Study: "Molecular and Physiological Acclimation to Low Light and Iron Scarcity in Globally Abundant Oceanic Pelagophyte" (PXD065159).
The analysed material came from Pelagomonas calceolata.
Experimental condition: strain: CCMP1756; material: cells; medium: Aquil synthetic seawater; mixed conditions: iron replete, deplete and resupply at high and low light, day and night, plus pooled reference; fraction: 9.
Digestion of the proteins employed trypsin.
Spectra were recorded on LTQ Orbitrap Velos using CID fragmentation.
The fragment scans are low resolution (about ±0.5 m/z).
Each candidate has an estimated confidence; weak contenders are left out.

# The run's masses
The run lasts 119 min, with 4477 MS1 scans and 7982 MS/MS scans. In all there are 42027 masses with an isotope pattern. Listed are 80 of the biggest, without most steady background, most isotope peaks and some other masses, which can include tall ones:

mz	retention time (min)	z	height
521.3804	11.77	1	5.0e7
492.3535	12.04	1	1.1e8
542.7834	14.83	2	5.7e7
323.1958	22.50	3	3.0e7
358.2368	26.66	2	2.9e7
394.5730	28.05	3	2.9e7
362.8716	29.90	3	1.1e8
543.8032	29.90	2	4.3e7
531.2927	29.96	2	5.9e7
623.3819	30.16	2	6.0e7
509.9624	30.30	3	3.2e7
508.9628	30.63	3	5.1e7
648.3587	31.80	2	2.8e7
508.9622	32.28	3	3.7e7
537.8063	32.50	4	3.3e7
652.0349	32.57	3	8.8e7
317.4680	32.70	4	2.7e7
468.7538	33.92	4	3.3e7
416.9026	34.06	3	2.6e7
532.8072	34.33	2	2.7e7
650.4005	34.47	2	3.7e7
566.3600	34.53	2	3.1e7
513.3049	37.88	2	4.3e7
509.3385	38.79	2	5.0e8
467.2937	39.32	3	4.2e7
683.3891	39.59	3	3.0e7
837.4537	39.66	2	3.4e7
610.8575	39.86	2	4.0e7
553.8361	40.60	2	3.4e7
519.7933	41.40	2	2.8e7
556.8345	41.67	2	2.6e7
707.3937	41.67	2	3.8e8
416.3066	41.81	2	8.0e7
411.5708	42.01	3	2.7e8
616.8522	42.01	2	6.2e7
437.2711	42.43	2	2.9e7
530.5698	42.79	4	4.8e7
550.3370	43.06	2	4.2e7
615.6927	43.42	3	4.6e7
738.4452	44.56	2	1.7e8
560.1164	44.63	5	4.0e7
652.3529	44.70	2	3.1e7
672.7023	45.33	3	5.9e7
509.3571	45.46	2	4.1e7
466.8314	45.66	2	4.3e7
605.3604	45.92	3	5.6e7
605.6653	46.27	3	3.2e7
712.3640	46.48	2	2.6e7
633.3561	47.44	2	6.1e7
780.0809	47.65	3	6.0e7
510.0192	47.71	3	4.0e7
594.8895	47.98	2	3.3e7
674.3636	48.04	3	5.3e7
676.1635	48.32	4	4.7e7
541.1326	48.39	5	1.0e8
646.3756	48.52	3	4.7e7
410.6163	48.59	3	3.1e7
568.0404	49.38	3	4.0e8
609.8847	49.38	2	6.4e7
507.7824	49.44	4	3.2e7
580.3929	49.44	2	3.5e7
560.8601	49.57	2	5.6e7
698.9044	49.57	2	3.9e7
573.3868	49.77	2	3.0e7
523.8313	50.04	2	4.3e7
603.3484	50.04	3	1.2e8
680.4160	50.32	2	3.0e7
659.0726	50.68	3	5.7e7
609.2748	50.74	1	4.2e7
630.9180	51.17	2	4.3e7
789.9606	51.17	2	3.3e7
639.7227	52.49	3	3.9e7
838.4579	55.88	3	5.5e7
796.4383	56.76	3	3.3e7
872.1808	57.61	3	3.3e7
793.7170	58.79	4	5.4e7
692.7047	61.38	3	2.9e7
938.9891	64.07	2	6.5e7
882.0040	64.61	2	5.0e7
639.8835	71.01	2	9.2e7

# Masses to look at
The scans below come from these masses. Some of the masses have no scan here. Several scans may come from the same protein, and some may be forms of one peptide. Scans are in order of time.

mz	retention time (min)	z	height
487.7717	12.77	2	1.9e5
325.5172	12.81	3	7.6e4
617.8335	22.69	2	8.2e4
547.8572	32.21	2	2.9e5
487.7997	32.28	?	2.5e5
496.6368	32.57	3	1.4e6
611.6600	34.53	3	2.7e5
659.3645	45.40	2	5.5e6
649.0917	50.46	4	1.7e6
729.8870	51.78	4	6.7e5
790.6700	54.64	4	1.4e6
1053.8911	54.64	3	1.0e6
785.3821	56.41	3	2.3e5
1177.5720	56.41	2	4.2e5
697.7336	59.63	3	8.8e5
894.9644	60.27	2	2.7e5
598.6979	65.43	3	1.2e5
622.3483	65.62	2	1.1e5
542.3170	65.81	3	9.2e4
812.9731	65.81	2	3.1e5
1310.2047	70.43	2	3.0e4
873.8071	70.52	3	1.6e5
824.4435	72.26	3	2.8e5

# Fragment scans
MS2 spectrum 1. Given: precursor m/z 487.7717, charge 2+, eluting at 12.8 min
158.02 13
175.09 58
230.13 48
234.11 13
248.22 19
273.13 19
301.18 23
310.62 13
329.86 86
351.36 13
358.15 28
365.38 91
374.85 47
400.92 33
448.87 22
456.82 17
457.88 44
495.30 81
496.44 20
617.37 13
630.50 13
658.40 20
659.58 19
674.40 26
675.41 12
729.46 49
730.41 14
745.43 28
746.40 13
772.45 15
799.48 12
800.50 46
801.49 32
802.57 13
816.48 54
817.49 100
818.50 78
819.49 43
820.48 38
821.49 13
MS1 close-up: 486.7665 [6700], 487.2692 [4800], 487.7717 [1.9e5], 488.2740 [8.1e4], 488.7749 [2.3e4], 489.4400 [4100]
First choice: [+229.1629]-AGHYAAR
Match probability: 0.98
Interpreted peaks: 158.02: y1-NH3 | 175.09: y1 | 273.13: a1 | 301.18: b1 | 329.86: b4²⁺ | 358.15: b2 | 365.38: b5²⁺ | 400.92: b6²⁺ | 495.30: b3 | 496.44: b3 13C | 617.37: y5 | 658.40: b4 | 674.40: y6 | 675.41: y6 13C | 729.46: b5 | 730.41: b5 13C | 772.45: a6 | 800.50: b6

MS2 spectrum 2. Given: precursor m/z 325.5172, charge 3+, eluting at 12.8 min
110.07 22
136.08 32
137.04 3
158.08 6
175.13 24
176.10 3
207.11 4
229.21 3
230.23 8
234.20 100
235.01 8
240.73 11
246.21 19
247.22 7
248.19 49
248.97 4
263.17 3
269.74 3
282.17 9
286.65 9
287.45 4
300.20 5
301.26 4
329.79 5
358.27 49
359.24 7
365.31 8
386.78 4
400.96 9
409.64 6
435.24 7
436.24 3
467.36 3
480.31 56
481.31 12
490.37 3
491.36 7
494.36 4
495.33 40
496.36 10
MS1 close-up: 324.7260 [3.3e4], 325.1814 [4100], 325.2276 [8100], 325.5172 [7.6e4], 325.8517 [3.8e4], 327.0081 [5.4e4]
Same neutral mass as scan 1, at another charge and at about the same time. The peaks in common include scan 1's b2, b3, b5²⁺, b6²⁺ and y1.
First choice: [+229.1629]-AGHYAAR
Match probability: 0.99
Interpreted peaks: 110.07: immonium H | 136.08: immonium Y | 175.13: y1 | 229.21: y2-NH3 | 240.73: y4²⁺ | 246.21: y2 | 248.19: b3²⁺ | 358.27: b2 | 359.24: b2 13C | 365.31: b5²⁺ | 400.96: b6²⁺ | 467.36: a3 | 480.31: y4 | 481.31: y4 13C | 495.33: b3 | 496.36: b3 13C

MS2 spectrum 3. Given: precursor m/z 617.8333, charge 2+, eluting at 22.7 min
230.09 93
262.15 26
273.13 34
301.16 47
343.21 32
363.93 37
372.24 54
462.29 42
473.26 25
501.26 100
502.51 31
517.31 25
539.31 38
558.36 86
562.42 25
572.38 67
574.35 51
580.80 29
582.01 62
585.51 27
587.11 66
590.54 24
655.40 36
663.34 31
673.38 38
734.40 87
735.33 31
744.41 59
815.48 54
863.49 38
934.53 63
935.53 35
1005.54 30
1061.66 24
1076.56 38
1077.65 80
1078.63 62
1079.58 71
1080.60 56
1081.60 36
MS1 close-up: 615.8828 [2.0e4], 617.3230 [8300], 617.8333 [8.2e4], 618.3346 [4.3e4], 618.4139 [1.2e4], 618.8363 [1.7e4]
First choice: [+229.1629]-AAEATAASSAR
Match probability: 0.99
Interpreted peaks: 273.13: a1 | 301.16: b1 | 372.24: b2 | 473.26: a3 | 501.26: b3 | 562.42: y6 | 572.38: b4 | 655.40: b5-H2O | 663.34: y7 | 673.38: b5 | 734.40: y8 | 735.33: y8 13C | 744.41: b6 | 815.48: b7 | 863.49: y9 | 934.53: y10 | 935.53: y10 13C

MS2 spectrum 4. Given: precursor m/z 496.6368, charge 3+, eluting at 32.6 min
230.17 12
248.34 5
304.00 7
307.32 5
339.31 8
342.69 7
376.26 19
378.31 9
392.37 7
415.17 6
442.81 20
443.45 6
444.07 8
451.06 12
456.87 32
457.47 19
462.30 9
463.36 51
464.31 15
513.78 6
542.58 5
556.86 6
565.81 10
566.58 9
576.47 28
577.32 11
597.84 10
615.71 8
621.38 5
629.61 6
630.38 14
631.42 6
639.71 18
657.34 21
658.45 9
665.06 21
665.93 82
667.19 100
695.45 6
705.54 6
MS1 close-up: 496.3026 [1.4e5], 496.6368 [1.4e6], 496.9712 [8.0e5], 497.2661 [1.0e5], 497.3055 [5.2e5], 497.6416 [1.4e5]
First choice: [+229.1629]-ARPSAAELSK[+229.1629]
Match probability: 0.99
Interpreted peaks: 376.26: y1 | 392.37: b6²⁺ | 456.87: b7²⁺ | 463.36: y2 | 464.31: y2 13C | 556.86: b9²⁺ | 576.47: y3 | 577.32: y3 13C | 705.54: y4

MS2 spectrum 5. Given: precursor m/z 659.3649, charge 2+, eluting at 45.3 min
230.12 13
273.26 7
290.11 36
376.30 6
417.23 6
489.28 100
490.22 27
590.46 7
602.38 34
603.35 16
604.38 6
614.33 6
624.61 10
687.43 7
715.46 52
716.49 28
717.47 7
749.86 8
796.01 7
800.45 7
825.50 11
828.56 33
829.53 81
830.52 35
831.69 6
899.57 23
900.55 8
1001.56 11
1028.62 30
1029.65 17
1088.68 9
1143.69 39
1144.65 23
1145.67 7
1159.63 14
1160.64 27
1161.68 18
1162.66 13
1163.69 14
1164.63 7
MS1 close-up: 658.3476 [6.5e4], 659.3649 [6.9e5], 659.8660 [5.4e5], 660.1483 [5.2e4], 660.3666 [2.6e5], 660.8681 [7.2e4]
First choice: [+229.1629]-SGDIILAEDR
Match probability: 0.99
Interpreted peaks: 273.26: y2-NH3 | 290.11: y2 | 489.28: b3 | 490.22: y4 | 602.38: b4 | 603.35: y5 | 604.38: y5 13C | 687.43: a5 | 715.46: b5 | 800.45: a6 | 828.56: b6 | 829.53: y7 | 830.52: y7 13C | 899.57: b7 | 900.55: b7 13C | 1001.56: y9 | 1028.62: b8 | 1029.65: b8 13C | 1143.69: b9 | 1144.65: b9 13C

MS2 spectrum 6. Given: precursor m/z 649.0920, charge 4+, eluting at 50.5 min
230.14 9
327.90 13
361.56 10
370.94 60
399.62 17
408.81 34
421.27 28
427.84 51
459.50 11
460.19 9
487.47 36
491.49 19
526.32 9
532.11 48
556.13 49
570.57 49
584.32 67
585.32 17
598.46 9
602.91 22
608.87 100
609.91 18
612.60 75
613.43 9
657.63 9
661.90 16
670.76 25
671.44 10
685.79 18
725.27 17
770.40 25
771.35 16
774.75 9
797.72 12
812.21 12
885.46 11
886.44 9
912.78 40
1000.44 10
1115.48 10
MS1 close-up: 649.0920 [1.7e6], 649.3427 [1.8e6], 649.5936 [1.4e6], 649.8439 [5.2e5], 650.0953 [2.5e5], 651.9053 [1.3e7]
First choice: [+229.1629]-TGVHK[+229.1629]ELGPTDDDWYFVR
Match probability: 0.99
Interpreted peaks: 421.27: y3 | 460.19: b9³⁺ | 487.47: b3 | 491.49: b5²⁺ | 532.11: b11³⁺ | 556.13: b6²⁺ | 570.57: b12³⁺ | 584.32: y4 | 585.32: y4 13C | 608.87: y9²⁺ or b13³⁺ | 612.60: b7²⁺ | 657.63: y10²⁺ or y14³⁺ | 670.76: b14³⁺ | 685.79: y11²⁺ | 725.27: b15³⁺ | 770.40: y5 | 771.35: y5 13C | 797.72: b11²⁺ | 885.46: y6 | 912.78: b13²⁺ | 1000.44: y7 | 1115.48: y8

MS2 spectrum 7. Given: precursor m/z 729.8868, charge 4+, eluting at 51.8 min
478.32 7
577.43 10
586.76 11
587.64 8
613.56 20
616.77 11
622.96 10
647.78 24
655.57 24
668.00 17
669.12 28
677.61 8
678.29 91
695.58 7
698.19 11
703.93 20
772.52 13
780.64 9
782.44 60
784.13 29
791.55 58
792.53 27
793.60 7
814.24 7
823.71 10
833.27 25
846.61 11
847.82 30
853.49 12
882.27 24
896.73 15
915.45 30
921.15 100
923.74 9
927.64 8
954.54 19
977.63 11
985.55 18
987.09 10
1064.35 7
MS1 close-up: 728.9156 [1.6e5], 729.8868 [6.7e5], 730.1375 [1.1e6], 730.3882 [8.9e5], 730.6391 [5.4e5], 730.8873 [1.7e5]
First choice: [+229.1629]-FTVVDGEK[+229.1629]VEERDTGNNFFVR
Match probability: 0.98
Interpreted peaks: 478.32: b2 | 577.43: b3 | 613.56: y10²⁺ | 668.00: b8²⁺ | 678.29: y11²⁺ | 782.44: b10²⁺ | 791.55: b5 | 792.53: b5 13C | 846.61: b11²⁺ | 847.82: y20³⁺ | 853.49: y7 | 954.54: y8 | 977.63: b7

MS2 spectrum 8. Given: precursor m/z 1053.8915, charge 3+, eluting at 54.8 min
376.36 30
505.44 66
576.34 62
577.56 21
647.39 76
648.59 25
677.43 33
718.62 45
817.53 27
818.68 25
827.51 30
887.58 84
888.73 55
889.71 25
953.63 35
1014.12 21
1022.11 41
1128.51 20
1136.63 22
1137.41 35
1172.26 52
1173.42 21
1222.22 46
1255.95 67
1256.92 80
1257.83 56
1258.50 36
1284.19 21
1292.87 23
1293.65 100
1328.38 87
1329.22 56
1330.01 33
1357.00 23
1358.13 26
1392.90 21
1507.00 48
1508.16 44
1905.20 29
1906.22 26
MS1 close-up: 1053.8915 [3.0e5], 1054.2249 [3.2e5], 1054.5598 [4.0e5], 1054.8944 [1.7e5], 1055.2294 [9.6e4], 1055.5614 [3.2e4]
First choice: [+229.1629]-FAQTPLPSSSSSSPAETPGAAAAVAAAEK[+229.1629]
Match probability: 0.90
Interpreted peaks: 376.36: y1 | 505.44: y2 | 576.34: y3 or b3 | 647.39: y4 | 648.59: y4 13C | 677.43: b4 | 718.62: y5 | 817.53: y6 | 827.51: y16²⁺ | 887.58: b6 | 1136.63: b22²⁺ | 1137.41: y23²⁺ | 1172.26: b23²⁺ | 1255.95: y12 | 1292.87: y26²⁺ or b26²⁺ | 1328.38: b27²⁺ | 1357.00: y13 or y27²⁺ | 1507.00: b13 | 1508.16: b13 13C | 1905.20: b17 | 1906.22: b17 13C

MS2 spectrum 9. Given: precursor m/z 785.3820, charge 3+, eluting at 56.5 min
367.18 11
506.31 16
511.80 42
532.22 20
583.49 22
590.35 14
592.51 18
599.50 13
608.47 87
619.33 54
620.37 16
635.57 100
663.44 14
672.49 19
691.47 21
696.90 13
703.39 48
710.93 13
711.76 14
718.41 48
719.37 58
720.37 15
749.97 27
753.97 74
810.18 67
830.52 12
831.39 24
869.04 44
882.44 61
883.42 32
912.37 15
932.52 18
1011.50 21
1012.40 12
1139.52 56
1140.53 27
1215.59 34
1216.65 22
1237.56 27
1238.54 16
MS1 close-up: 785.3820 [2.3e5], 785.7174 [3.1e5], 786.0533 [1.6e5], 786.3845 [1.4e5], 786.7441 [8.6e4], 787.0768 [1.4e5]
First choice: [+229.1629]-MSAAEYEQPDATLVSDELR
Match probability: 0.99
Interpreted peaks: 506.31: b7²⁺ | 532.22: y4 | 590.35: b4 | 599.50: y11-H2O²⁺ | 608.47: y11²⁺ | 619.33: y5 | 620.37: y5 13C | 663.44: y12-H2O²⁺ | 672.49: y12²⁺ | 711.76: b11²⁺ | 718.41: y6 | 719.37: b5 | 720.37: b5 13C | 831.39: y7 | 882.44: b6 | 883.42: b6 13C | 912.37: b15²⁺ | 932.52: y8 | 1011.50: b7 | 1012.40: b7 13C | 1139.52: b8 | 1140.53: b8 13C | 1215.59: y11 | 1216.65: y11 13C

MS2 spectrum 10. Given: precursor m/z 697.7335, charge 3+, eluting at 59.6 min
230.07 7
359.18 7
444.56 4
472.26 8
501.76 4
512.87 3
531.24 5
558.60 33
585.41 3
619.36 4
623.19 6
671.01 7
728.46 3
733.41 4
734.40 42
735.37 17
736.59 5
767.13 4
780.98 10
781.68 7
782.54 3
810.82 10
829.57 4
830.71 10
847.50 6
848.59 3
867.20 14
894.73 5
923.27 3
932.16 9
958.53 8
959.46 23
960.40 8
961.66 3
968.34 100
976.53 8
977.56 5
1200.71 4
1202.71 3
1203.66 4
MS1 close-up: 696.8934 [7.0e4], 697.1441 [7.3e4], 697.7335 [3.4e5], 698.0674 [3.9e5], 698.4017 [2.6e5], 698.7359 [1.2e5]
First choice: [+229.1629]-ELFDIELNK[+229.1629]VQER
Match probability: 0.99
Interpreted peaks: 359.18: b1 | 472.26: b2 | 501.76: y6²⁺ | 531.24: y4 | 558.60: y7²⁺ | 619.36: b3 | 734.40: b4 | 735.37: b4 13C | 780.98: b9²⁺ | 810.82: y11²⁺ | 829.57: b5-H2O | 830.71: b10²⁺ | 847.50: b5 | 848.59: b5 13C | 867.20: y12²⁺ | 894.73: b11²⁺ | 958.53: b6-H2O | 959.46: b12²⁺ | 976.53: b6 | 977.56: b6 13C | 1203.66: b8

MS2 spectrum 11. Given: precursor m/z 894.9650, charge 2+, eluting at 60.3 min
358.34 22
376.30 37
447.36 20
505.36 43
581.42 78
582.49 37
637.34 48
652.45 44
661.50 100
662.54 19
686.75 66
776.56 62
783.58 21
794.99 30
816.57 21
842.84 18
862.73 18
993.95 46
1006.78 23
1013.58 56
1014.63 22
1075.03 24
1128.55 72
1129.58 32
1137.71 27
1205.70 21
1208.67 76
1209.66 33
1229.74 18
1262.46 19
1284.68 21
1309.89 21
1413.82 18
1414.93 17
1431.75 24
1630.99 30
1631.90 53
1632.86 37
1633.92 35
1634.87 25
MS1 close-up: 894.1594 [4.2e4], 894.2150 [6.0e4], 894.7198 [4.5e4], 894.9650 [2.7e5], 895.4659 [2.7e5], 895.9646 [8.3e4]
First choice: [+229.1629]-GAFFMDDDTLAK[+229.1629]
Match probability: 0.99
Interpreted peaks: 358.34: b2 | 376.30: y1 | 447.36: y2 | 505.36: b3 | 652.45: b4 | 661.50: y4 | 662.54: y4 13C | 776.56: y5 | 783.58: b5 | 1006.78: y7 | 1013.58: b7 | 1014.63: b7 13C | 1128.55: b8 | 1129.58: b8 13C | 1137.71: y8 | 1229.74: b9 | 1284.68: y9 | 1413.82: b11 | 1414.93: b11 13C | 1431.75: y10

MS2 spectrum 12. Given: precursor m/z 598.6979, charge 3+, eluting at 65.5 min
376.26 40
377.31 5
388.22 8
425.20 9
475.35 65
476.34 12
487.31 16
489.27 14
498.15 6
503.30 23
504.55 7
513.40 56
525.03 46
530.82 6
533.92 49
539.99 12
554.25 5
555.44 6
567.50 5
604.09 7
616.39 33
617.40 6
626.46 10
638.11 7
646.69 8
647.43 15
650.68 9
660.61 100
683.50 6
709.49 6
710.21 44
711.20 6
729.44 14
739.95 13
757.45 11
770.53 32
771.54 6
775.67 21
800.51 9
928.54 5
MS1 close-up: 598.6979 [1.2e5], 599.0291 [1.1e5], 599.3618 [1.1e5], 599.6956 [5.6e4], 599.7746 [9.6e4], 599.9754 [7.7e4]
First choice: [+229.1629]-LAETISFSQLVK[+229.1629]
Match probability: 0.75
Alternative assignments: another sequence or form, 0.25
Interpreted peaks: 376.26: y1 | 377.31: y1 13C | 475.35: y2 | 476.34: y2 13C | 487.31: b7-H2O²⁺ | 530.82: b8-H2O²⁺ | 539.99: b8²⁺ | 604.09: b9²⁺ | 626.46: y9²⁺ or b4-H2O | 660.61: b10²⁺ | 710.21: b11²⁺ | 729.44: a5 | 757.45: b5

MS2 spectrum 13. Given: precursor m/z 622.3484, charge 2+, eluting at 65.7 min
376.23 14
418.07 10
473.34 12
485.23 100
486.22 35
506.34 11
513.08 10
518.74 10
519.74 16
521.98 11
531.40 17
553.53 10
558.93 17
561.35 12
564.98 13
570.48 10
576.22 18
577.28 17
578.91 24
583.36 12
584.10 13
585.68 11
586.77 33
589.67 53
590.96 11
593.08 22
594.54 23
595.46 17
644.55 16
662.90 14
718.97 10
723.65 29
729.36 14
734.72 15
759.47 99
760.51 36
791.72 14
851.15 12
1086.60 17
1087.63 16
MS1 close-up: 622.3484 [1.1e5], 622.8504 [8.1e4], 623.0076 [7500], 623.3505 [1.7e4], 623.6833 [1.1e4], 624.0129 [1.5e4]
First choice: [+229.1629]-TSLLDYFR
Match probability: 0.40
Alternative assignments: another sequence or form, 0.60
Interpreted peaks: 418.07: b2 | 485.23: y3 | 486.22: y3 13C | 531.40: b3 | 583.36: y4-NH3 | 644.55: b4 | 759.47: b5 | 760.51: b5 13C

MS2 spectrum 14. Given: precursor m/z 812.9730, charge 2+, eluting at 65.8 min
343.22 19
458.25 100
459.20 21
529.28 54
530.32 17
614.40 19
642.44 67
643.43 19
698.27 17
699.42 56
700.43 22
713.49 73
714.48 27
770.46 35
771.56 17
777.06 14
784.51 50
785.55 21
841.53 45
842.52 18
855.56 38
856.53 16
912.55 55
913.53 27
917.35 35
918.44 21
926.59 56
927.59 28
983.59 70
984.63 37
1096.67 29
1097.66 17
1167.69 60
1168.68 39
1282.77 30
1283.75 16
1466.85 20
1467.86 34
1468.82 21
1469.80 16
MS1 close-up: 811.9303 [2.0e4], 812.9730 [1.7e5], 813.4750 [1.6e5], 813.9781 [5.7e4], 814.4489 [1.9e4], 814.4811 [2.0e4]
First choice: [+229.1629]-LDALAAAAPAAWVR
Match probability: 0.99
Interpreted peaks: 343.22: b1 | 458.25: b2 | 459.20: b2 13C | 529.28: b3 | 530.32: b3 13C | 614.40: a4 | 642.44: b4 | 643.43: b4 13C | 699.42: y6 | 700.43: y6 13C | 713.49: b5 | 714.48: b5 13C | 770.46: y7 | 771.56: y7 13C | 784.51: b6 | 785.55: b6 13C | 841.53: y8 | 842.52: y8 13C | 855.56: b7 | 856.53: b7 13C | 912.55: y9 | 913.53: y9 13C | 926.59: b8 | 927.59: b8 13C | 983.59: y10 | 984.63: y10 13C | 1096.67: y11 | 1097.66: y11 13C | 1167.69: y12 | 1168.68: y12 13C | 1282.77: y13 | 1283.75: y13 13C

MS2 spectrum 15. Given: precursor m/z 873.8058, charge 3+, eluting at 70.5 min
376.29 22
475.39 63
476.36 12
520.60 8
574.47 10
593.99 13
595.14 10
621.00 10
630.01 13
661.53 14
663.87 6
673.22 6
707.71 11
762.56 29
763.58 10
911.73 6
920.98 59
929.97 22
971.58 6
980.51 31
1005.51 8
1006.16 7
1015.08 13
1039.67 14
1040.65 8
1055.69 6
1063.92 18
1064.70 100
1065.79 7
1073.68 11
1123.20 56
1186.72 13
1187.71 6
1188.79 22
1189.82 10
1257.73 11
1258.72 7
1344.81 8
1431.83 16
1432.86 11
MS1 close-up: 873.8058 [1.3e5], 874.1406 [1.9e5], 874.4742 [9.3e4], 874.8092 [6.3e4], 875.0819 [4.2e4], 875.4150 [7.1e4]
First choice: [+229.1629]-FGSFSGNLFASSPDTITSVVK[+229.1629]
Match probability: 0.99
Interpreted peaks: 376.29: y1 | 475.39: y2 | 476.36: y2 13C | 520.60: b8²⁺ | 574.47: y3 | 593.99: b9²⁺ | 661.53: y4 | 663.87: b11-H2O²⁺ | 707.71: b12-H2O²⁺ | 762.56: y5 | 763.58: y5 13C | 1039.67: b8 | 1040.65: b8 13C | 1186.72: b9 | 1187.71: b9 13C | 1188.79: y9 | 1189.82: y9 13C | 1257.73: b10 | 1258.72: b10 13C | 1344.81: b11 or y11-H2O | 1431.83: b12 | 1432.86: b12 13C

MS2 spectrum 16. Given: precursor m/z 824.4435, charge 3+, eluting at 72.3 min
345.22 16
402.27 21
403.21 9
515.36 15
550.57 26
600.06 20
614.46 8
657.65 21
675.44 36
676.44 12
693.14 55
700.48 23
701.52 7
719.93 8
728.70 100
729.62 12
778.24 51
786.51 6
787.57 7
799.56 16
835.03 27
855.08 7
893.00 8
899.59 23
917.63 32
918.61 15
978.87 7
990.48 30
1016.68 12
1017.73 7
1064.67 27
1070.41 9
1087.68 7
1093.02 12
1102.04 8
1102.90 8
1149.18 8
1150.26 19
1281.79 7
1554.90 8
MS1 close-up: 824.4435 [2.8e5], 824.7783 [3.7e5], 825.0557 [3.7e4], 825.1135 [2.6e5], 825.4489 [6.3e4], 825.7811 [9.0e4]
First choice: [+229.1629]-TANALVGNEVDAAVLEC[+57.0215]LGGLR
Match probability: 0.90
Interpreted peaks: 345.22: y3 | 402.27: y4 or b2 | 515.36: y5 | 550.57: b9²⁺ | 600.06: b10²⁺ | 657.65: b11²⁺ | 675.44: y6 | 676.44: y6 13C | 693.14: b12²⁺ | 700.48: b5 | 701.52: b5 13C | 728.70: b13²⁺ | 778.24: b14²⁺ | 786.51: y7-H2O | 787.57: y7-NH3 | 799.56: b6 | 917.63: y8 | 918.61: y8 13C | 1016.68: y9 | 1017.73: y9 13C | 1087.68: y10 | 1093.02: b20²⁺ | 1149.18: b21²⁺ | 1554.90: b14

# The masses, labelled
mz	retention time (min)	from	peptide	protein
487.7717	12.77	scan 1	[+229.1629]-AGHYAAR	Adenosine kinase (A0A8J2X447)
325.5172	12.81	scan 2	[+229.1629]-AGHYAAR	Adenosine kinase (A0A8J2X447)
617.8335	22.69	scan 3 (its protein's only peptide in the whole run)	[+229.1629]-AAEATAASSAR	Uncharacterized protein (A0A8J2SIB3) (rests on one peptide)
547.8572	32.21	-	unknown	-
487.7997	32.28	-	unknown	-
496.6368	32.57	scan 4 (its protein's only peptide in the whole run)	[+229.1629]-ARPSAAELSK[+229.1629]	Uncharacterized protein (A0A8J2SVS1) (rests on one peptide)
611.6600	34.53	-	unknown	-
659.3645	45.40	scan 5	[+229.1629]-SGDIILAEDR	Adenosine kinase (A0A8J2X447)
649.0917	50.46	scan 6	[+229.1629]-TGVHK[+229.1629]ELGPTDDDWYFVR	40S ribosomal protein S19 (A0A8J2WX61)
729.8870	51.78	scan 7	[+229.1629]-FTVVDGEK[+229.1629]VEERDTGNNFFVR	NEDD8-activating enzyme E1 regulatory subunit (A0A8J2S875)
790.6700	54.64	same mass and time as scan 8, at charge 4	[+229.1629]-FAQTPLPSSSSSSPAETPGAAAAVAAAEK[+229.1629]	CP12 domain-containing protein (A0A7S4E2Y6)
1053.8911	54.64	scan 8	[+229.1629]-FAQTPLPSSSSSSPAETPGAAAAVAAAEK[+229.1629]	CP12 domain-containing protein (A0A7S4E2Y6)
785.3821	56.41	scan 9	[+229.1629]-MSAAEYEQPDATLVSDELR	Uncharacterized protein (A0A8J2SDN4)
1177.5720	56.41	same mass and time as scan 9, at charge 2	[+229.1629]-MSAAEYEQPDATLVSDELR	Uncharacterized protein (A0A8J2SDN4)
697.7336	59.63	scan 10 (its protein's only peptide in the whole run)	[+229.1629]-ELFDIELNK[+229.1629]VQER	Uncharacterized protein (A0A7S3ZMG6) (rests on one peptide)
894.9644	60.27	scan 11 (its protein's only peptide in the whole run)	[+229.1629]-GAFFMDDDTLAK[+229.1629]	Micro-fibrillar-associated protein 1 C-terminal domain-containing protein (A0A8J2X6N8) (rests on one peptide)
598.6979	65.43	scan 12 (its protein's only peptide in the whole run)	[+229.1629]-LAETISFSQLVK[+229.1629] (uncertain)	Glycoside hydrolase family 92 protein (A0A8J2SLY2), if the peptide is right (rests on one peptide)
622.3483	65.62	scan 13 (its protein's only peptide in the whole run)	[+229.1629]-TSLLDYFR (only a guess)	ubiquitinyl hydrolase 1 (A0A8J2SV73), if the peptide is right (rests on one peptide)
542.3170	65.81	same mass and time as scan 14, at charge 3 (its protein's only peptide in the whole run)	[+229.1629]-LDALAAAAPAAWVR	Exonuclease domain-containing protein (A0A8J2WSM3) (rests on one peptide)
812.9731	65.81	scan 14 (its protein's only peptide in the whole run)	[+229.1629]-LDALAAAAPAAWVR	Exonuclease domain-containing protein (A0A8J2WSM3) (rests on one peptide)
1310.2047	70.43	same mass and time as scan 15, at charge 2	[+229.1629]-FGSFSGNLFASSPDTITSVVK[+229.1629]	Uncharacterized protein (A0A8J2SDN4)
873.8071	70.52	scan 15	[+229.1629]-FGSFSGNLFASSPDTITSVVK[+229.1629]	Uncharacterized protein (A0A8J2SDN4)
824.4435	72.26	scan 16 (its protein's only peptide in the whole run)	[+229.1629]-TANALVGNEVDAAVLEC[+57.0215]LGGLR	Carboxyltransferase domain-containing protein (A0A7S4A6Z5) (rests on one peptide)

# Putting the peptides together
- Scans 1, 2 and 5: 2 peptides of Adenosine kinase (PECAL_4P09690, A0A8J2X447). These scans cover residues 71-80 and 361-367 of its 387 residues.
- Scans 9 and 15: 2 peptides of Uncharacterized protein (PECAL_2P28350, A0A8J2SDN4). These scans cover residues 108-126 and 311-331 of its 364 residues.